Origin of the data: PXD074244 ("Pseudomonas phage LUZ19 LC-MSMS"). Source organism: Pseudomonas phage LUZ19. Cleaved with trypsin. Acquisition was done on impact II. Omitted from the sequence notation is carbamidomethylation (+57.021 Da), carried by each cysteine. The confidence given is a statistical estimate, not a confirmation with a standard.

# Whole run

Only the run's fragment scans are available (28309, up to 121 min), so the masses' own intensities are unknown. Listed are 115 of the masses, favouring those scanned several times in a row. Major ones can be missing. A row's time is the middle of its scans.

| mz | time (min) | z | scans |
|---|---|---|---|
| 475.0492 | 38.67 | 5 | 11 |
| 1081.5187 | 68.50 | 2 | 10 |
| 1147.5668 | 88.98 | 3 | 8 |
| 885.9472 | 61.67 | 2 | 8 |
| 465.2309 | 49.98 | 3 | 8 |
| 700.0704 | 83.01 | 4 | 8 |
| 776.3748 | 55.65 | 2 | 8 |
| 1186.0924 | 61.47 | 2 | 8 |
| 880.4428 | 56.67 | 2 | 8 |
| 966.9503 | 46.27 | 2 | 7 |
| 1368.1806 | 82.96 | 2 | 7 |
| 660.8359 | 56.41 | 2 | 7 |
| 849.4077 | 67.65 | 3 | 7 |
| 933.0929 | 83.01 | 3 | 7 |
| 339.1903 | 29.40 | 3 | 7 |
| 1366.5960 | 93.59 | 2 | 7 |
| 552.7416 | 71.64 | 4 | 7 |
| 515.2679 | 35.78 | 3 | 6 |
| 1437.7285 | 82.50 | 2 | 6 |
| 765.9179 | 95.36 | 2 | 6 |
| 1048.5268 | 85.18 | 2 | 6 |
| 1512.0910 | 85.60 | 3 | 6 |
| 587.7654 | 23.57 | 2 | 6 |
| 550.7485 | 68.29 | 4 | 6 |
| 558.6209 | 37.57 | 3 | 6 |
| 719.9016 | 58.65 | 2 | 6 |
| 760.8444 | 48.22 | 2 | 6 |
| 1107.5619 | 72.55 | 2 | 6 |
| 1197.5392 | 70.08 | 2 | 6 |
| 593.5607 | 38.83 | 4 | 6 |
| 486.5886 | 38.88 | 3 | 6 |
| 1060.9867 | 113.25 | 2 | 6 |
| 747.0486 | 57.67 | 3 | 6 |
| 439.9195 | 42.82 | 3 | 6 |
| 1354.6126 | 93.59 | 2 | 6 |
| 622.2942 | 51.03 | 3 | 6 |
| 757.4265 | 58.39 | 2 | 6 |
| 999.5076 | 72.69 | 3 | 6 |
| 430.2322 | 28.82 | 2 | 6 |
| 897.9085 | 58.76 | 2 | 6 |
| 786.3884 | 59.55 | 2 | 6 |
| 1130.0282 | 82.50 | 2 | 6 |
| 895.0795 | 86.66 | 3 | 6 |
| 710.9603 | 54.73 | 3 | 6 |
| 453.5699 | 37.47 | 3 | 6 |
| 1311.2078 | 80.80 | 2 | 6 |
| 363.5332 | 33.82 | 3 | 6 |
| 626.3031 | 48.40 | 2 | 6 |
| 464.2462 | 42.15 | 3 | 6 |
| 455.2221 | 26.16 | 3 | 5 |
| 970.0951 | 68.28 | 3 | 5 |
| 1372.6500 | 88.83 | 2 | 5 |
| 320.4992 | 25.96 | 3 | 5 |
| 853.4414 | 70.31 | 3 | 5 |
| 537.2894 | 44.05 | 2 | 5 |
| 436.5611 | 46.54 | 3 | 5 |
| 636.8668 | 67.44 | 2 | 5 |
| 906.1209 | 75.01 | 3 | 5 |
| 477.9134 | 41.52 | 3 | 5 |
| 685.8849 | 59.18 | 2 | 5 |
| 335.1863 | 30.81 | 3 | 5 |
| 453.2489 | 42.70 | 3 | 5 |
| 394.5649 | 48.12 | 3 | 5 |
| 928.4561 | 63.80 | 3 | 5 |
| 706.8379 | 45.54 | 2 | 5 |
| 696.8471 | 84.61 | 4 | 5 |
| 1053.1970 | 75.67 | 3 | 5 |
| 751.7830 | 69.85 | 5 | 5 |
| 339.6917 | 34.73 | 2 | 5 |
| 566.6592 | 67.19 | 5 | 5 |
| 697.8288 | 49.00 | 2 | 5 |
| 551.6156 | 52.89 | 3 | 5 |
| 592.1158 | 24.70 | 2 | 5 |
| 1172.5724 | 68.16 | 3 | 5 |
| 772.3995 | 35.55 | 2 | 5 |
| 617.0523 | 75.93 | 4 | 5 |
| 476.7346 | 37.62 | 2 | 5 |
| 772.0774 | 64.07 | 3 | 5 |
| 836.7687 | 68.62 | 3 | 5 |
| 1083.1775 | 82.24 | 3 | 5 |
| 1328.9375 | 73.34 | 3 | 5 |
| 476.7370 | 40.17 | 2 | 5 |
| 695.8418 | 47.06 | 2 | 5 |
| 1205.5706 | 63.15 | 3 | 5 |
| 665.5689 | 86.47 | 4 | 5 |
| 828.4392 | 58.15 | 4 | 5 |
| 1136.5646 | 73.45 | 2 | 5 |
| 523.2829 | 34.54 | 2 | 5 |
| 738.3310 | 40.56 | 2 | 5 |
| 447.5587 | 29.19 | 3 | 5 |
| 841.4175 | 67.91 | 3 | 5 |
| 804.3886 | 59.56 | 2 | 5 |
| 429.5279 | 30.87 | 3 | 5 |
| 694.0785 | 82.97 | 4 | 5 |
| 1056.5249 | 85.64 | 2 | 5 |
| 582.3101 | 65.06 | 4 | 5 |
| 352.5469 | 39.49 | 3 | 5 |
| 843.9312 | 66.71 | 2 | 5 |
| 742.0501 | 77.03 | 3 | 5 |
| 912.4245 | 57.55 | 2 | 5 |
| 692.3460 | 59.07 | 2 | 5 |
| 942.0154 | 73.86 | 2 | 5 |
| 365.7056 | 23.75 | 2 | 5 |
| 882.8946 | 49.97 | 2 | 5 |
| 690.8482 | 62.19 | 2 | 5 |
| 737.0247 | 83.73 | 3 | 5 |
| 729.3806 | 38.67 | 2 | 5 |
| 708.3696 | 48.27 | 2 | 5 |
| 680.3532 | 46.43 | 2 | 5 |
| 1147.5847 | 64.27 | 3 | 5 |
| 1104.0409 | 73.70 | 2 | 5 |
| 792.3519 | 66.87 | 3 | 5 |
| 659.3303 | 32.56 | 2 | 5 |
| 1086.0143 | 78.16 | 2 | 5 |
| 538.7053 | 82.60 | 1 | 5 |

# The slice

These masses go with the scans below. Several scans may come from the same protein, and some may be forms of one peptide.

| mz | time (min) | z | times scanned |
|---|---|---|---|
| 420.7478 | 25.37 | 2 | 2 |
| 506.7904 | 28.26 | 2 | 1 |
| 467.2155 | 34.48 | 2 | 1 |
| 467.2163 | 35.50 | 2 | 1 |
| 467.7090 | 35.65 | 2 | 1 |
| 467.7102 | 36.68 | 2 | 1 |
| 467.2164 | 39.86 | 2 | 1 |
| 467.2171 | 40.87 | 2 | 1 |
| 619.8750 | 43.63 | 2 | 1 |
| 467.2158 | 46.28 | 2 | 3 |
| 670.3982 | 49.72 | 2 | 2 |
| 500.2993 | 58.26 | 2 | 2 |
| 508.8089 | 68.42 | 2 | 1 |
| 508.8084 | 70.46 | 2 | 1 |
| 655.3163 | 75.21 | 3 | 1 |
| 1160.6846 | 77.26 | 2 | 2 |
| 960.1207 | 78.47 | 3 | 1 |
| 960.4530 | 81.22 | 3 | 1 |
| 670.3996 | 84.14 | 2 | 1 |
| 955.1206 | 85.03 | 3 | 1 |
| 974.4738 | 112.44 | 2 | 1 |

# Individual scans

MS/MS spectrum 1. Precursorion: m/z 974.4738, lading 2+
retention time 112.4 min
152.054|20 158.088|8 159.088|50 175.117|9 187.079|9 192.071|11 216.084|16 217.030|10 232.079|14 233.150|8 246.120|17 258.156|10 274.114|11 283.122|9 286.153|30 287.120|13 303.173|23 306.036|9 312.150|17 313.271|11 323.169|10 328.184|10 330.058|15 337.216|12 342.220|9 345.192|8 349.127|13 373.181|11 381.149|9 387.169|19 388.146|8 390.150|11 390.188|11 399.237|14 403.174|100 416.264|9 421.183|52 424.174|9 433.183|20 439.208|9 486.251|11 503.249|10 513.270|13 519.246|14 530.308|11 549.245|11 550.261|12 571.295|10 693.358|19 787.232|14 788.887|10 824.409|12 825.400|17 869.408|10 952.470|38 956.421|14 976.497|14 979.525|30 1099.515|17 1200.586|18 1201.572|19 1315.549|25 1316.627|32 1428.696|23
Marked peaks:
mz,ion
175.12,y1+ +R
303.17,y3+ +GA
416.26,y4+ +I
530.31,y5+ +N
693.36,y6+ +Y
824.41,y7+ +M
952.47,y8+ +Q
1099.52,y9+ +F
550.26,y9++
1200.59,y10+ +T
1428.70,y12+ +LD
421.18,b3+ +FSW
286.15,y3-NH3+
399.24,y4-NH3+
513.27,y5-NH3+
403.17,b3-H2O+
328.18,internal-VLD
Leading candidate: FSWVLDTFQMYNIGAR (confident)
From: Major capsid protein (gp32, A9J7B7)

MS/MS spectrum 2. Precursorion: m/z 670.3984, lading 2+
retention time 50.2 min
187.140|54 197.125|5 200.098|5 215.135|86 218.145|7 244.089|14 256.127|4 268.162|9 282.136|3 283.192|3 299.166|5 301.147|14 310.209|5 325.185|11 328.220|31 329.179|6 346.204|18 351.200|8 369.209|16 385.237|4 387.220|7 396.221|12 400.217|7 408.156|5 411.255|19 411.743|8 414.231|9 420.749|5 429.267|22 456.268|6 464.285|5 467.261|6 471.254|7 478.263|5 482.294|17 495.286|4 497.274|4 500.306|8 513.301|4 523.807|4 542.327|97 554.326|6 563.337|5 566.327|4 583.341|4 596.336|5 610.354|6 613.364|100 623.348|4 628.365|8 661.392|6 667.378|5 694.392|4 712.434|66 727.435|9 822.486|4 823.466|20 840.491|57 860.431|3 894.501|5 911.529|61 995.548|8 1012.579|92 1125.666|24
Marked peaks:
mz,ion
346.20,y3+ +QAK
542.33,y5+ +PV
613.36,y6+ +A
712.43,y7+ +V
840.49,y8+ +Q
420.75,y8++
911.53,y9+ +A
456.27,y9++
1012.58,y10+ +T
1125.67,y11+ +I
563.34,y11++
328.22,b3+ +TLI
429.27,b4+ +T
500.31,b5+ +A
628.37,b6+ +Q
727.44,b7+ +V
329.18,y3-NH3+
596.34,y6-NH3+
823.47,y8-NH3+
894.50,y9-NH3+
995.55,y10-NH3+
554.33,y11-H2O++
197.13,b2-H2O+
310.21,b3-H2O+
411.26,b4-H2O+
482.29,b5-H2O+
610.35,b6-H2O+
661.39,precursor-H2O++
268.16,internal-VAP
301.15,internal-TAQ
325.19,internal-PVQ
396.22,internal-QVAP
400.22,internal-TAQV
414.23,internal-ITAQ
Leading candidate: TLITAQVAPVQAK (confident)
From: Major capsid protein (gp32, A9J7B7)

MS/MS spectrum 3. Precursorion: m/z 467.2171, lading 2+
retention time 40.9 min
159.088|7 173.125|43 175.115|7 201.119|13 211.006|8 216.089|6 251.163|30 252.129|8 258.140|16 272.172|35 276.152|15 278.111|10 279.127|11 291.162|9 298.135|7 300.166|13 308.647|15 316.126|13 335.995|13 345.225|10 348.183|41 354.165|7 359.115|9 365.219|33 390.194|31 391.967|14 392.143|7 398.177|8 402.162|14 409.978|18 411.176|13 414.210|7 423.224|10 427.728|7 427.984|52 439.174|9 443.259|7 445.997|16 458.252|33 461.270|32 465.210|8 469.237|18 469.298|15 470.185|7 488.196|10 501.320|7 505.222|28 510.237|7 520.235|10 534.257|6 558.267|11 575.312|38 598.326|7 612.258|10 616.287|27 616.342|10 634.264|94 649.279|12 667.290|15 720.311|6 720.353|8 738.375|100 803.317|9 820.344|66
Marked peaks:
mz,ion
276.15,y2+ +EK
390.19,y3+ +N
505.22,y4+ +D
634.26,y5+ +E
820.34,y6+ +W
300.17,b2+ +LW
258.14,y2-H2O+
488.20,y4-NH3+
803.32,y6-NH3+
402.16,y6-NH3++
272.17,a2+
359.12,internal-EDN
159.09,imm W
Leading candidate: LWEDNEK (fairly confident)
From: Major capsid protein (gp32, A9J7B7)

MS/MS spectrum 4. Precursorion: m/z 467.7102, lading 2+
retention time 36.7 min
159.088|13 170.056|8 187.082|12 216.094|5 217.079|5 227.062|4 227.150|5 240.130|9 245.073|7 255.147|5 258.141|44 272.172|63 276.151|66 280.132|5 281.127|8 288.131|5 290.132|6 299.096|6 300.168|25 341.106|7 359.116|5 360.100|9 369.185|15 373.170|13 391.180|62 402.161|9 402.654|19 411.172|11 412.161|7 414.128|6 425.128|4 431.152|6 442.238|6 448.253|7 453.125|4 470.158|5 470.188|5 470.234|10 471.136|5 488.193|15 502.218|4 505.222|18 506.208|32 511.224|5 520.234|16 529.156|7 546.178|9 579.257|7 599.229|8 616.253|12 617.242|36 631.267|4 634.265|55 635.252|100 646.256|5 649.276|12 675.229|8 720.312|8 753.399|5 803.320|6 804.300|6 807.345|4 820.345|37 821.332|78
Compared with scan 3, this peptide measures about 0.99 Da heavier. Shared peaks include scan 3's b2+ and y2+. Moved by the same mass: that scan's y3+ to 391.18, y4+ to 506.21, y5+ to 635.25, y6+ to 821.33.
Marked peaks:
mz,ion
276.15,y2+ +EK
391.18,y3+ +N[Deamidated]
506.21,y4+ +D
635.25,y5+ +E
821.33,y6+ +W
411.17,y6++
300.17,b2+ +LW
258.14,y2-H2O+
373.17,y3-H2O+
488.19,y4-H2O+
617.24,y5-H2O+
803.32,y6-H2O+
804.30,y6-NH3+
402.16,y6-H2O++
402.65,y6-NH3++
272.17,a2+
360.10,internal-EDN[Deamidated]
431.15,internal-WED
Leading candidate: LWEDN[Deamidated]EK (confident)
From: Major capsid protein (gp32, A9J7B7)

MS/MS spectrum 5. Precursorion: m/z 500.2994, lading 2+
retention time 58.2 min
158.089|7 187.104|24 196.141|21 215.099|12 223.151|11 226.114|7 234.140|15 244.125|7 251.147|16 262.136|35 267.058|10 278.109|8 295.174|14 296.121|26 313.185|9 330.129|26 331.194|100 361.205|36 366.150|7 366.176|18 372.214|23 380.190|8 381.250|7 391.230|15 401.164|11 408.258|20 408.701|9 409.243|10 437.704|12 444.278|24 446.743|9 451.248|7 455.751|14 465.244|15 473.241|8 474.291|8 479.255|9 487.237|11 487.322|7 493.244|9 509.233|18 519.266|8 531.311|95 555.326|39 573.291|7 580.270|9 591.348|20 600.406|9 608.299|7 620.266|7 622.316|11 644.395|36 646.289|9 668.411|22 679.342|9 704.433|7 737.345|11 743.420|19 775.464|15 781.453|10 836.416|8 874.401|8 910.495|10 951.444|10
Marked peaks:
mz,ion
234.14,y2+ +SK
331.19,y3+ +P
444.28,y4+ +L
591.35,y5+ +F
704.43,y6+ +L
775.46,y7+ +A
409.24,b4+
313.19,y3-H2O+
391.23,b4-H2O+
381.25,a4+
Leading candidate: [Gln->pyro-Glu]-QIALFLPSK (confident)
From: Major capsid protein (gp32, A9J7B7)

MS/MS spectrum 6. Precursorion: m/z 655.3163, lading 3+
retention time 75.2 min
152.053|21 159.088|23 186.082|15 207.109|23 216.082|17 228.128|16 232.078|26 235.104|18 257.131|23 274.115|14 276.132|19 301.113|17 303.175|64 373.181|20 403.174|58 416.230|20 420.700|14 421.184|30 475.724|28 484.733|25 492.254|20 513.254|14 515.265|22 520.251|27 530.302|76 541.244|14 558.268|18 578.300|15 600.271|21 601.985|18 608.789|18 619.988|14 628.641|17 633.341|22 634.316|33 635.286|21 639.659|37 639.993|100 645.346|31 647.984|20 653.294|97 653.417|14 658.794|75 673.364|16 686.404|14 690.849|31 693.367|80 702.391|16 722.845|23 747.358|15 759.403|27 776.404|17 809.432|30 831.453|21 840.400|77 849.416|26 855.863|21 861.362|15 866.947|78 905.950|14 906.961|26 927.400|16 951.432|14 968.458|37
Compared with scan 1, this peptide measures about 15.99 Da heavier. Shared peaks include scan 1's b3+, y3+, y5+ and y6+. Moved by the same mass, divided by the ion's charge: that scan's y7+ to 840.40, y8+ to 968.46, y9++ to 558.27.
Marked peaks:
mz,ion
303.18,y3+ +GAR
530.30,y5+ +NI
693.37,y6+ +Y
840.40,y7+ +M[Oxidation]
420.70,y7++
968.46,y8+ +Q
484.73,y8++
558.27,y9++ +F
608.79,y10++ +T
722.85,y12++ +LD
235.10,b2+ +FS
421.18,b3+ +W
520.25,b4+ +V
633.34,b5+ +L
849.42,b7+ +DT
776.40,y7-CH4SO+
951.43,y8-NH3+
600.27,y10-NH3++
690.85,y12-CH4SO++
403.17,b3-H2O+
207.11,a2+
Leading candidate: FSWVLDTFQM[Oxidation]YNIGAR (confident)
From: Major capsid protein (gp32, A9J7B7)

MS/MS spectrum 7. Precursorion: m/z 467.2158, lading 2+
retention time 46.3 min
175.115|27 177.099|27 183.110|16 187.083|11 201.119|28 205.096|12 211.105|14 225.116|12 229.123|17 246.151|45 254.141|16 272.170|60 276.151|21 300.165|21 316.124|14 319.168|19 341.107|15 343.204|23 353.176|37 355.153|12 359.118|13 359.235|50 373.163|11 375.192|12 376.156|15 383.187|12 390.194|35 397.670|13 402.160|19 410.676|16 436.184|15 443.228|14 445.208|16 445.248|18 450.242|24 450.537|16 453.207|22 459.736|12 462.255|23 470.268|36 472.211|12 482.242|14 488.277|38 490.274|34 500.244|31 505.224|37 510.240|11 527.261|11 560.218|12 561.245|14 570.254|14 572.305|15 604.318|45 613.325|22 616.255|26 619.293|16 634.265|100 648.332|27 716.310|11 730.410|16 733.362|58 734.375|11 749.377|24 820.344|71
Same precursor as scan 3, but 5 min later. Recurring here: that scan's y2+, y3+, y4+, y5+ and y6+.
Marked peaks:
mz,ion
276.15,y2+ +EK
390.19,y3+ +N
505.22,y4+ +D
634.27,y5+ +E
820.34,y6+ +W
410.68,y6++
616.26,y5-H2O+
402.16,y6-NH3++
272.17,a2+
341.11,internal-EDN-H2O
359.12,internal-EDN
Leading candidate: LWEDNEK (confident)
From: Major capsid protein (gp32, A9J7B7)

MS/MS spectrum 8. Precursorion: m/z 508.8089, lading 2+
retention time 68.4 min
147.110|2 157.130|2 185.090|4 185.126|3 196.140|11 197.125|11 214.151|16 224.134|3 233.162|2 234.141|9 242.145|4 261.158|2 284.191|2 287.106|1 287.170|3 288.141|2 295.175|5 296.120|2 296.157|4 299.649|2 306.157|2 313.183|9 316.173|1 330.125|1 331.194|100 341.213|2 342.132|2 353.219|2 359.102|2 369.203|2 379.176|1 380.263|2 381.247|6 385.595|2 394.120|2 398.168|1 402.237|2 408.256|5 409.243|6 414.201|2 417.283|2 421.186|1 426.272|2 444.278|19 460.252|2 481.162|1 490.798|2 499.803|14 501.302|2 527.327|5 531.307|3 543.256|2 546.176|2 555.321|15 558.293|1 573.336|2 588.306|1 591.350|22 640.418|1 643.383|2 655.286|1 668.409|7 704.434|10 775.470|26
Compared with scan 5, the neutral mass is about 17.02 Da heavier. Shared peaks include scan 5's y2+, y3+, y4+, y5+, y6+ and y7+. Moved by the same mass: that scan's b4+ to 426.27.
Marked peaks:
mz,ion
147.11,y1+ +K
234.14,y2+ +S
331.19,y3+ +P
444.28,y4+ +L
591.35,y5+ +F
704.43,y6+ +L
775.47,y7+ +A
242.15,b2+ +QI
313.18,b3+ +A
426.27,b4+ +L
573.34,b5+ +F
287.17,y5-H2O++
224.13,b2-H2O+
295.18,b3-H2O+
296.16,b3-NH3+
408.26,b4-H2O+
409.24,b4-NH3+
555.32,b5-H2O+
668.41,b6-H2O+
214.15,a2+
499.80,precursor-H2O++
185.09,internal-PS
185.13,internal-IA
233.16,internal-LF-CO
261.16,internal-LF
Leading candidate: QIALFLPSK (confident)
From: Major capsid protein (gp32, A9J7B7)

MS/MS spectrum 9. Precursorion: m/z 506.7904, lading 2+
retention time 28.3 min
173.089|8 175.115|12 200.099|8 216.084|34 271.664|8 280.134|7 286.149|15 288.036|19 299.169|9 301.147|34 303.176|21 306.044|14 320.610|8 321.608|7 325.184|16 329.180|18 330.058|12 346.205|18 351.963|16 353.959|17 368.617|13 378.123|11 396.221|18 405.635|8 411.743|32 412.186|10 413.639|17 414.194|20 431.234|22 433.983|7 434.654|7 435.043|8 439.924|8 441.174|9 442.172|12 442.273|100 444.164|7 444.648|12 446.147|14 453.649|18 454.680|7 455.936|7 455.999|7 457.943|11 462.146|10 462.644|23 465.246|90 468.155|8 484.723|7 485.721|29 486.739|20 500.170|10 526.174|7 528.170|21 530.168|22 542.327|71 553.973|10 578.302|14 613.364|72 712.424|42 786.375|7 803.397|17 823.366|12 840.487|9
Relative to scan 2, the neutral mass is about 327.22 Da lighter. The peaks in common include scan 2's y3+, y5+, y6+, y7+ and y8+. Moved by the same mass: scan 2's b5+ to 173.09 (b2+ here), b6+ to 301.15 (b3+ here).
Marked peaks:
mz,ion
346.21,y3+ +QAK
542.33,y5+ +PV
271.66,y5++
613.36,y6+ +A
712.42,y7+ +V
840.49,y8+ +Q
173.09,b2+ +TA
301.15,b3+ +Q
329.18,y3-NH3+
299.17,internal-AQV
325.18,internal-PVQ
396.22,internal-QVAP
Leading candidate: TAQVAPVQAK (confident)
From: Major capsid protein (gp32, A9J7B7)

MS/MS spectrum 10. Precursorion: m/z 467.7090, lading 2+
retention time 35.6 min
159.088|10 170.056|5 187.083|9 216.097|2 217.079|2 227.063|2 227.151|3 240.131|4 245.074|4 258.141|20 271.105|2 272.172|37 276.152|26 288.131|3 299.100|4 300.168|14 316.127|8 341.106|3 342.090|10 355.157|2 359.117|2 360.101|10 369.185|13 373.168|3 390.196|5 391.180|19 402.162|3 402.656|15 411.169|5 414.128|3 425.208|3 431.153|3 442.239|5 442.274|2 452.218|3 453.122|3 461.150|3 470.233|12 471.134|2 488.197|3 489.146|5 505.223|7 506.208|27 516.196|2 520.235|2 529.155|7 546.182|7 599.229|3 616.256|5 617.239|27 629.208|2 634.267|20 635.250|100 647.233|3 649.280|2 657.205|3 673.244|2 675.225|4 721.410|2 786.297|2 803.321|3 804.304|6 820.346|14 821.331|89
Same precursor as scan 4. The peaks in common include scan 4's b2+, y2+, y3+, y4+, y5+, y6+ and y6++.
Marked peaks:
mz,ion
276.15,y2+ +EK
391.18,y3+ +N[Deamidated]
506.21,y4+ +D
635.25,y5+ +E
821.33,y6+ +W
411.17,y6++
300.17,b2+ +LW
258.14,y2-H2O+
373.17,y3-H2O+
488.20,y4-H2O+
617.24,y5-H2O+
803.32,y6-H2O+
804.30,y6-NH3+
402.16,y6-H2O++
402.66,y6-NH3++
272.17,a2+
217.08,internal-ED-CO
245.07,internal-ED
288.13,internal-WE-CO
316.13,internal-WE
342.09,internal-EDN[Deamidated]-H2O
360.10,internal-EDN[Deamidated]
431.15,internal-WED
489.15,internal-EDN[Deamidated]E
546.18,internal-WEDN[Deamidated]
Leading candidate: LWEDN[Deamidated]EK (confident)
From: Major capsid protein (gp32, A9J7B7)

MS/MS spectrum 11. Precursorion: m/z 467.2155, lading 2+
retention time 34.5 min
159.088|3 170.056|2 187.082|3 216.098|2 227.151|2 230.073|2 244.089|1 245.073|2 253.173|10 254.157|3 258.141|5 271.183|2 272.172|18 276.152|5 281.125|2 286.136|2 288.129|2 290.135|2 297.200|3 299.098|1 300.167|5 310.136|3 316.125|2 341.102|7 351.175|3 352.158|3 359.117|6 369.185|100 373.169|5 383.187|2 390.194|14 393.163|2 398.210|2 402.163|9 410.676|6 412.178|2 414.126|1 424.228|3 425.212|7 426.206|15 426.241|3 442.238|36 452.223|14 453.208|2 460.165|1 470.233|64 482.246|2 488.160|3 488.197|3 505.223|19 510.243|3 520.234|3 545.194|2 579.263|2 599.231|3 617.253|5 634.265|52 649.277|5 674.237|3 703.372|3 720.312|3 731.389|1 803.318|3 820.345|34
The same precursor as scan 7, but 12 min earlier. The peaks in common include that scan's y2+, y3+, y4+, y5+, y6+ and y6++.
Marked peaks:
mz,ion
276.15,y2+ +EK
390.19,y3+ +N
505.22,y4+ +D
634.27,y5+ +E
820.35,y6+ +W
410.68,y6++
300.17,b2+ +LW
258.14,y2-H2O+
373.17,y3-NH3+
488.20,y4-NH3+
803.32,y6-NH3+
402.16,y6-NH3++
272.17,a2+
359.12,internal-EDN
488.16,internal-EDNE
545.19,internal-WEDN
Leading candidate: LWEDNEK (fairly confident)
From: Major capsid protein (gp32, A9J7B7)

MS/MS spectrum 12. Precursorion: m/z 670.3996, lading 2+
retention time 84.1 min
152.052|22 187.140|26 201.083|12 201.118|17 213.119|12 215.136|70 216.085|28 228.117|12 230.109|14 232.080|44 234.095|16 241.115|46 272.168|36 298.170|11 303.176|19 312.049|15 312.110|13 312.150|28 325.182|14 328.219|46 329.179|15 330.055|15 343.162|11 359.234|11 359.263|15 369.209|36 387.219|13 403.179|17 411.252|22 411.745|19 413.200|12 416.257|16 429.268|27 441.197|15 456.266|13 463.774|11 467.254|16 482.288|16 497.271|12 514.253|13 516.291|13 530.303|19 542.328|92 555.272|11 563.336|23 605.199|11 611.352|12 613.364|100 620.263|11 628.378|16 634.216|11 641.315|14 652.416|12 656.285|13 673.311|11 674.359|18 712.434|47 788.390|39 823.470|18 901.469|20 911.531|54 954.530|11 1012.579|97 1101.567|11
Same precursor as scan 2, but 34 min later. The peaks in common include scan 2's b6+, y5+, y6+, y7+, y9+, y9++, y10+ and y11++.
Marked peaks:
mz,ion
542.33,y5+
613.36,y6+ +A
712.43,y7+ +V
911.53,y9+ +AQ
456.27,y9++
1012.58,y10+ +T
563.34,y11++ +I
215.14,b2+ +TL
328.22,b3+ +I
429.27,b4+ +T
628.38,b6+ +AQ
329.18,y3-NH3+
823.47,y8-NH3+
411.25,b4-H2O+
482.29,b5-H2O+
611.35,b6-NH3+
Leading candidate: TLITAQVAPVQAK (confident)
From: Major capsid protein (gp32, A9J7B7)

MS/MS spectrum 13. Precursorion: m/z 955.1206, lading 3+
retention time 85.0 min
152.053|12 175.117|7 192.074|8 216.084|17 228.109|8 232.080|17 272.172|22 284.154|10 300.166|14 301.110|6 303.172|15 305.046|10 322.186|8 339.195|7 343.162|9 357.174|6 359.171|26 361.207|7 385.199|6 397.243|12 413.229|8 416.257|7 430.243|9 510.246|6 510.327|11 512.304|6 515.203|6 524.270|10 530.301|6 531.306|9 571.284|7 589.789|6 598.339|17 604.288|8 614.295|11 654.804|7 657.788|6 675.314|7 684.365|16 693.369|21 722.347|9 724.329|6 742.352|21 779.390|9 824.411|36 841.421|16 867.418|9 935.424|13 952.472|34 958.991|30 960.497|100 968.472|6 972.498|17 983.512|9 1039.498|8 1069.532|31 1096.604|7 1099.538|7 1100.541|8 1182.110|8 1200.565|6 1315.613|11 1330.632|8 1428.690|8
Marked peaks:
mz,ion
175.12,y1+ +R
303.17,y3+ +GA
416.26,y4+ +I
530.30,y5+ +N
693.37,y6+ +Y
824.41,y7+ +M
952.47,y8+ +Q
1099.54,y9+ +F
1200.57,y10+ +T
1315.61,y11+ +D
1428.69,y12+ +L
300.17,b2+ +LW
935.42,y8-NH3+
272.17,a2+
531.31,y5+ isotope
1100.54,y9+ isotope
Leading candidate: LWEDNEKFSWVLDTFQMYNIGAR selected as M+1 (fairly confident); or LWEDN[Deamidated]EKFSWVLDTFQMYNIGAR (doubtful)
From: Major capsid protein (gp32, A9J7B7)

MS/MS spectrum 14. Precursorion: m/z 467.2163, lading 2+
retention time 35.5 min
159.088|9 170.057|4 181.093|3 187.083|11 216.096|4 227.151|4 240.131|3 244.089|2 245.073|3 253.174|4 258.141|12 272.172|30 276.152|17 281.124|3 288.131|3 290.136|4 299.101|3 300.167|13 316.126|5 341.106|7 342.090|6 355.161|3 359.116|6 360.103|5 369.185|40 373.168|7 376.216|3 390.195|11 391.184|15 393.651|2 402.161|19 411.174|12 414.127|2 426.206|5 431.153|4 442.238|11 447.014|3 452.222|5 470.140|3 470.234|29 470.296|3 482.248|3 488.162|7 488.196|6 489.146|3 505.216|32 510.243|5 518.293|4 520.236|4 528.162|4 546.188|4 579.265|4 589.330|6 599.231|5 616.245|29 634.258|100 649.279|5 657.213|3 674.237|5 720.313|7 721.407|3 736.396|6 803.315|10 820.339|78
The same precursor as scan 7, but 11 min earlier. Shared peaks include that scan's y2+, y3+, y4+, y5+ and y6+.
Marked peaks:
mz,ion
276.15,y2+ +EK
390.20,y3+ +N
505.22,y4+ +D
634.26,y5+ +E
820.34,y6+ +W
300.17,b2+ +LW
258.14,y2-H2O+
373.17,y3-NH3+
488.20,y4-NH3+
616.25,y5-H2O+
803.32,y6-NH3+
402.16,y6-NH3++
272.17,a2+
216.10,internal-NE-CO
244.09,internal-NE
245.07,internal-ED
288.13,internal-WE-CO
316.13,internal-WE
341.11,internal-EDN-H2O
359.12,internal-EDN
431.15,internal-WED
159.09,imm W
Leading candidate: LWEDNEK (confident)
From: Major capsid protein (gp32, A9J7B7)

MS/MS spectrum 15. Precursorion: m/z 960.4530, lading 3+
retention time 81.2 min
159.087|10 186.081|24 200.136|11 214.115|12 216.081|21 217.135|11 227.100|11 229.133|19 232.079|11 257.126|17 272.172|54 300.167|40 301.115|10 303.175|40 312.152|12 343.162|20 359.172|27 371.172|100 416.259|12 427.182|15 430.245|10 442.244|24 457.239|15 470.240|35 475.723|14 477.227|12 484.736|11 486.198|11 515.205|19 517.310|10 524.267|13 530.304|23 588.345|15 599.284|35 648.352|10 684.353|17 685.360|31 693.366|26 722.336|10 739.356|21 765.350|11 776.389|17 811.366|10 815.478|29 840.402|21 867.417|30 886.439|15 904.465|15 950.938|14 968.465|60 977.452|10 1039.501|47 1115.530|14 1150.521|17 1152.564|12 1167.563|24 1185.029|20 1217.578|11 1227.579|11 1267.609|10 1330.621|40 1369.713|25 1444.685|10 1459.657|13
Marked peaks:
mz,ion
303.18,y3+ +GAR
416.26,y4+ +I
530.30,y5+ +N
693.37,y6+ +Y
840.40,y7+ +M[Oxidation]
968.47,y8+ +Q
484.74,y8++
1115.53,y9+ +F
1444.69,y12+ +LDT
300.17,b2+ +LW
229.13,y2-NH3+
904.47,y8-CH4SO+
1267.61,y11-CH4SO+
272.17,a2+
Leading candidate: LWEDNEKFSWVLDTFQM[Oxidation]YNIGAR selected as M+1 (leaning); or LWEDN[Deamidated]EKFSWVLDTFQM[Oxidation]YNIGAR (doubtful)
From: Major capsid protein (gp32, A9J7B7)

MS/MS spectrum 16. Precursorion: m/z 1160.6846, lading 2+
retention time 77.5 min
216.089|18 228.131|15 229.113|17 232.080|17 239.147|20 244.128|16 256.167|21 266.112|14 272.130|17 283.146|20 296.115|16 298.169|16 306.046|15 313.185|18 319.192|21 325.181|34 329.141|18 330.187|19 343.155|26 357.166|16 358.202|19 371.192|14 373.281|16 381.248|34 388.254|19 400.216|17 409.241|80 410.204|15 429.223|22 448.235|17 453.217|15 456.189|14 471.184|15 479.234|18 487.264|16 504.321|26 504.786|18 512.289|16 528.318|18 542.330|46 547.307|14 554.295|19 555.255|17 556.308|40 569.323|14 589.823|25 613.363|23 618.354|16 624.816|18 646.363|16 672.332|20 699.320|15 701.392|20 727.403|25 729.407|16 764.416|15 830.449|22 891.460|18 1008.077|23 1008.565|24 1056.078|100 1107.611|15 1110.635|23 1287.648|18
Marked peaks:
mz,ion
542.33,y5+
613.36,y6+ +A
409.24,b4+
556.31,b5+ +F
381.25,a4+
528.32,a5+
Leading candidate: [Gln->pyro-Glu]-QIALFLPSKTLITAQVAPVQAK (tentative)
From: Major capsid protein (gp32, A9J7B7), if the peptide is right

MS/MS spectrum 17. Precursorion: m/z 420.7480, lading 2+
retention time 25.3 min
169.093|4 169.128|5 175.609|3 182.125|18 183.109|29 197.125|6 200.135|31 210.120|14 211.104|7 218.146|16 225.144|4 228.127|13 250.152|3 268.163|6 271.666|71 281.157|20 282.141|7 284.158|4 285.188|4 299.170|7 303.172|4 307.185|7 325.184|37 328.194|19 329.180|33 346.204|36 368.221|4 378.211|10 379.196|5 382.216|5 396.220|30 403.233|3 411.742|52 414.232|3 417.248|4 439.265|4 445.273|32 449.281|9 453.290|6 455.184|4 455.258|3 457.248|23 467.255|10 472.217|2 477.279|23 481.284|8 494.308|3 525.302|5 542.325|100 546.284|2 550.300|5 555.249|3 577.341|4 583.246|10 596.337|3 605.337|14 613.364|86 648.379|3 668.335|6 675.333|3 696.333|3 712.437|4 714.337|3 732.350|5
Relative to scan 9, the neutral mass is about 172.08 Da lighter. Recurring here: scan 9's y3+, y5+, y5++, y6+ and y7+.
Marked peaks:
mz,ion
218.15,y2+ +AK
346.20,y3+ +Q
445.27,y4+ +V
542.33,y5+ +P
271.67,y5++
613.36,y6+ +A
307.19,y6++
712.44,y7+ +V
299.17,b3+ +QVA
396.22,b4+ +P
328.19,y3-H2O+
329.18,y3-NH3+
525.30,y5-NH3+
596.34,y6-NH3+
210.12,b2-H2O+
211.10,b2-NH3+
281.16,b3-H2O+
282.14,b3-NH3+
378.21,b4-H2O+
379.20,b4-NH3+
477.28,b5-H2O+
605.34,b6-H2O+
200.14,a2+
411.74,precursor-H2O++
197.13,internal-PV
268.16,internal-VAP
325.18,internal-PVQ
Leading candidate: QVAPVQAK (confident)
From: Major capsid protein (gp32, A9J7B7)

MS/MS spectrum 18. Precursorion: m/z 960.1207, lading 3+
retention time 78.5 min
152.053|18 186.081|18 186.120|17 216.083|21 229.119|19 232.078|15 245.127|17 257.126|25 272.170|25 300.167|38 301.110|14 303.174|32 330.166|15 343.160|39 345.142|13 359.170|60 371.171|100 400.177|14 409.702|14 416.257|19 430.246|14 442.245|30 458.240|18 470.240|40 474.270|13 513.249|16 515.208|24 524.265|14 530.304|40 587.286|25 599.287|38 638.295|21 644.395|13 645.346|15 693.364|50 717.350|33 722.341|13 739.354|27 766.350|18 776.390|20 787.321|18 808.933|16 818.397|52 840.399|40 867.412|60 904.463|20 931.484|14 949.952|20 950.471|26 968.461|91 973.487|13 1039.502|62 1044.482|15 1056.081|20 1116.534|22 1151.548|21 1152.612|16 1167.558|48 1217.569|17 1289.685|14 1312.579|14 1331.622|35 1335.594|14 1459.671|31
Compared with scan 6, the neutral mass is about 914.41 Da heavier. The peaks in common include scan 6's y3+, y5+, y6+, y7+ and y8+. Moved by the same mass: scan 6's b3+ to 1335.59 (b10+ here).
Marked peaks:
mz,ion
303.17,y3+ +GAR
416.26,y4+ +I
530.30,y5+ +N
693.36,y6+ +Y
840.40,y7+ +M[Oxidation]
968.46,y8+ +Q
1331.62,y11+ +DTF
300.17,b2+ +LW
787.32,b6+
1335.59,b10+
904.46,y8-CH4SO+
1044.48,b8-H2O+
272.17,a2+
330.17,internal-LDT
Leading candidate: LWEDNEKFSWVLDTFQM[Oxidation]YNIGAR (fairly confident)
From: Major capsid protein (gp32, A9J7B7)

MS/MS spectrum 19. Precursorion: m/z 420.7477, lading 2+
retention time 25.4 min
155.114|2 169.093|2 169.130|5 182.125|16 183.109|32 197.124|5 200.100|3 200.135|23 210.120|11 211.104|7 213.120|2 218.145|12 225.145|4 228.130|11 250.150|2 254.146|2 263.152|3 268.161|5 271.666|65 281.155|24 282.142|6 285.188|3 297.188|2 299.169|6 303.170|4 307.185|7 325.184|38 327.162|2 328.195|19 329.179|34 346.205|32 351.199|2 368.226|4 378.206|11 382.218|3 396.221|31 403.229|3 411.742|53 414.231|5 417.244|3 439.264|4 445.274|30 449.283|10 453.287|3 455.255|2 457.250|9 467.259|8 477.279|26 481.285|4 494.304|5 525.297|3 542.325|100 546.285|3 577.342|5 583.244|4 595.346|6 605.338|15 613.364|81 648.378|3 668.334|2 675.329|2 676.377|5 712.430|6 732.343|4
Same precursor as scan 17 and at about the same time. Recurring here: that scan's y2+, y3+, y4+, y5+, y5++, y6+, y6++ and y7+.
Marked peaks:
mz,ion
218.15,y2+ +AK
346.21,y3+ +Q
445.27,y4+ +V
542.33,y5+ +P
271.67,y5++
613.36,y6+ +A
307.19,y6++
712.43,y7+ +V
228.13,b2+ +QV
299.17,b3+ +A
396.22,b4+ +P
328.20,y3-H2O+
329.18,y3-NH3+
525.30,y5-NH3+
263.15,y5-NH3++
210.12,b2-H2O+
211.10,b2-NH3+
281.16,b3-H2O+
282.14,b3-NH3+
378.21,b4-H2O+
477.28,b5-H2O+
605.34,b6-H2O+
676.38,b7-H2O+
200.14,a2+
368.23,a4+
411.74,precursor-H2O++
200.10,internal-QA
268.16,internal-VAP
325.18,internal-PVQ
Leading candidate: QVAPVQAK (confident)
From: Major capsid protein (gp32, A9J7B7)

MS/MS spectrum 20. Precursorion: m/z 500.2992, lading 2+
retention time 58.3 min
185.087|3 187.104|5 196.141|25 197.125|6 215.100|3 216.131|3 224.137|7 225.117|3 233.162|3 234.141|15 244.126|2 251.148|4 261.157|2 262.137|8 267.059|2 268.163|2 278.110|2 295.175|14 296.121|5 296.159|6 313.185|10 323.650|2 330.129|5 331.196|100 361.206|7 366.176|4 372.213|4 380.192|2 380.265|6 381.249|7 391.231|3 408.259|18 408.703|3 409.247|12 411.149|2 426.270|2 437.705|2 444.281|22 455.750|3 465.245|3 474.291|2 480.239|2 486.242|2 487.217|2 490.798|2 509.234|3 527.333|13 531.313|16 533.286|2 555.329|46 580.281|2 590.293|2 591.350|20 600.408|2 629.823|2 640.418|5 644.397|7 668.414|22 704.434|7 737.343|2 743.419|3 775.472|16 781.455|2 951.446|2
The same precursor as scan 5 and at about the same time. Recurring here: that scan's b4+, y2+, y3+, y4+, y5+, y6+ and y7+.
Marked peaks:
mz,ion
234.14,y2+ +SK
331.20,y3+ +P
444.28,y4+ +L
591.35,y5+ +F
704.43,y6+ +L
775.47,y7+ +A
296.16,b3+ +[Gln->pyro-Glu]-QIA
409.25,b4+ +L
216.13,y2-H2O+
313.19,y3-H2O+
426.27,y4-H2O+
391.23,b4-H2O+
197.13,a2+
268.16,a3+
381.25,a4+
261.16,internal-LF
Leading candidate: [Gln->pyro-Glu]-QIALFLPSK (confident)
From: Major capsid protein (gp32, A9J7B7)

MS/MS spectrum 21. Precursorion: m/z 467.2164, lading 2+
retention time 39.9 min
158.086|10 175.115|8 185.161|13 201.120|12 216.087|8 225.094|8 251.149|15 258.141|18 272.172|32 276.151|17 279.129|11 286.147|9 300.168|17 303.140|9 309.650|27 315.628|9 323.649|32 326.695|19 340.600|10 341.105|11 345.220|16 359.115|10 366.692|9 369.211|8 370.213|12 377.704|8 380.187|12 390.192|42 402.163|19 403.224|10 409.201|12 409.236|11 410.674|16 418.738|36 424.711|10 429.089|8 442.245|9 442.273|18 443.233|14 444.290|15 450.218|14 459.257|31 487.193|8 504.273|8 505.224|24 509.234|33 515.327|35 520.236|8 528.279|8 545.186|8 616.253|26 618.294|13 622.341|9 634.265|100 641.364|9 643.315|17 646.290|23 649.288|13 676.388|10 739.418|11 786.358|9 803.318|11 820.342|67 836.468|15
Same precursor as scan 14, but 4 min later. Recurring here: that scan's b2+, y2+, y3+, y4+, y5+ and y6+.
Marked peaks:
mz,ion
276.15,y2+ +EK
390.19,y3+ +N
505.22,y4+ +D
634.27,y5+ +E
820.34,y6+ +W
410.67,y6++
300.17,b2+ +LW
258.14,y2-H2O+
616.25,y5-H2O+
803.32,y6-NH3+
402.16,y6-NH3++
272.17,a2+
341.11,internal-EDN-H2O
359.12,internal-EDN
Leading candidate: LWEDNEK (fairly confident)
From: Major capsid protein (gp32, A9J7B7)

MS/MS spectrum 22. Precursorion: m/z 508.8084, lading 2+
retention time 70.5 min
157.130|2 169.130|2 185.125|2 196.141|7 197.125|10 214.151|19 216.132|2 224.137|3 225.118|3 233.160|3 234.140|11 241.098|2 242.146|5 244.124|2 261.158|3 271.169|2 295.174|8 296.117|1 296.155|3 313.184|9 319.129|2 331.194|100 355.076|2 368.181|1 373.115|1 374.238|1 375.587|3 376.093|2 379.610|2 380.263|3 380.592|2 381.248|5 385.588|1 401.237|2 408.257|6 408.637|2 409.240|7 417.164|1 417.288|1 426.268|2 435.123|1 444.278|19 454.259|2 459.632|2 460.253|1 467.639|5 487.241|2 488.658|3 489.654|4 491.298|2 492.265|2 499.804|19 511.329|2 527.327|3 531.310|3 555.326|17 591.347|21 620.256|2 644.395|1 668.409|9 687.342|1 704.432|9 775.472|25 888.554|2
Same precursor as scan 8, but 2 min later. The peaks in common include scan 8's b3+, b4+, y2+, y3+, y4+, y5+, y6+ and y7+.
Marked peaks:
mz,ion
234.14,y2+ +SK
331.19,y3+ +P
444.28,y4+ +L
591.35,y5+ +F
704.43,y6+ +L
775.47,y7+ +A
888.55,y8+ +I
242.15,b2+ +QI
313.18,b3+ +A
426.27,b4+ +L
216.13,y2-H2O+
224.14,b2-H2O+
225.12,b2-NH3+
295.17,b3-H2O+
296.16,b3-NH3+
408.26,b4-H2O+
409.24,b4-NH3+
555.33,b5-H2O+
668.41,b6-H2O+
214.15,a2+
499.80,precursor-H2O++
261.16,internal-LF
374.24,internal-LFL
Leading candidate: QIALFLPSK (confident)
From: Major capsid protein (gp32, A9J7B7)

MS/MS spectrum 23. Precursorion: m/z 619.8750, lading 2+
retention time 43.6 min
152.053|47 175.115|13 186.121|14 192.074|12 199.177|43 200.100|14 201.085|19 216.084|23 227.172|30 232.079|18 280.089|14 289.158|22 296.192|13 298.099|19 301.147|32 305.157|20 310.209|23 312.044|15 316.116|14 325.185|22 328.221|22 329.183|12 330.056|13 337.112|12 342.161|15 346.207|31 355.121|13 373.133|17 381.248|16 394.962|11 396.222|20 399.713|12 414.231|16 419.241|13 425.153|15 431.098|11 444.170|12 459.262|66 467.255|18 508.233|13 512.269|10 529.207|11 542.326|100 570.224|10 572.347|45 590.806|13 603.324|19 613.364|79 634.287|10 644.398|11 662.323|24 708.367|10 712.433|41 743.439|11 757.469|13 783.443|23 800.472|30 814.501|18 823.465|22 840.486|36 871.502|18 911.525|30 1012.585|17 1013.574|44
Relative to scan 2, this peptide measures about 101.05 Da lighter. Shared peaks include scan 2's y3+, y5+, y6+, y7+, y8+ and y9+. Shifted by that mass: scan 2's b3+ to 227.17 (b2+ here), b4+ to 328.22 (b3+ here).
Marked peaks:
mz,ion
346.21,y3+ +QAK
542.33,y5+ +PV
613.36,y6+ +A
712.43,y7+ +V
840.49,y8+ +Q
911.53,y9+ +A
227.17,b2+ +LI
328.22,b3+ +T
329.18,y3-NH3+
823.47,y8-NH3+
310.21,b3-H2O+
381.25,b4-H2O+
199.18,a2+
301.15,internal-TAQ
325.19,internal-PVQ
396.22,internal-QVAP
414.23,internal-ITAQ
Leading candidate: LITAQVAPVQAK (confident)
From: Major capsid protein (gp32, A9J7B7)

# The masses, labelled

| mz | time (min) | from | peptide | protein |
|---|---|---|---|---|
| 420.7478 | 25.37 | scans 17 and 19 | QVAPVQAK | gp32 |
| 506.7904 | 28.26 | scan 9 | TAQVAPVQAK | gp32 |
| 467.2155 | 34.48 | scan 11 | LWEDNEK | gp32 |
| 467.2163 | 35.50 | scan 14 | LWEDNEK | gp32 |
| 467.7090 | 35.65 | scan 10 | LWEDN[Deamidated]EK | gp32 |
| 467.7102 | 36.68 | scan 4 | LWEDN[Deamidated]EK | gp32 |
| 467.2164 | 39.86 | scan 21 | LWEDNEK | gp32 |
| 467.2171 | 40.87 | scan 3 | LWEDNEK | gp32 |
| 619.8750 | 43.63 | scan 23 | LITAQVAPVQAK | gp32 |
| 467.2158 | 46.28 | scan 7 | LWEDNEK | gp32 |
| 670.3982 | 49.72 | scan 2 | TLITAQVAPVQAK | gp32 |
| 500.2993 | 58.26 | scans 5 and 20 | [Gln->pyro-Glu]-QIALFLPSK | gp32 |
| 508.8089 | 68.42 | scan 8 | QIALFLPSK | gp32 |
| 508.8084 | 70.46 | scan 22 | QIALFLPSK | gp32 |
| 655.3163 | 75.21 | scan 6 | FSWVLDTFQM[Oxidation]YNIGAR | gp32 |
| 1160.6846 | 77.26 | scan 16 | [Gln->pyro-Glu]-QIALFLPSKTLITAQVAPVQAK (uncertain) | gp32, if the peptide is right |
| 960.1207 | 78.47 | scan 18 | LWEDNEKFSWVLDTFQM[Oxidation]YNIGAR | gp32 |
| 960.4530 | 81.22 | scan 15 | LWEDNEKFSWVLDTFQM[Oxidation]YNIGAR selected as M+1 (uncertain) | gp32 |
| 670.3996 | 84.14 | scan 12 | TLITAQVAPVQAK | gp32 |
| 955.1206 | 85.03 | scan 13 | LWEDNEKFSWVLDTFQMYNIGAR selected as M+1 | gp32 |
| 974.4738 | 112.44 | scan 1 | FSWVLDTFQMYNIGAR | gp32 |

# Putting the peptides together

- Scans 1, 2, 3, 4, 5, 6, 7, 8, 9, 10, 11, 12, 13, 14, 15, 17, 18, 19, 20, 21, 22 and 23: 8 peptides of Major capsid protein (gp32, A9J7B7). These scans cover residues 271-315 of its 335 residues. Scan 16 may belong here too.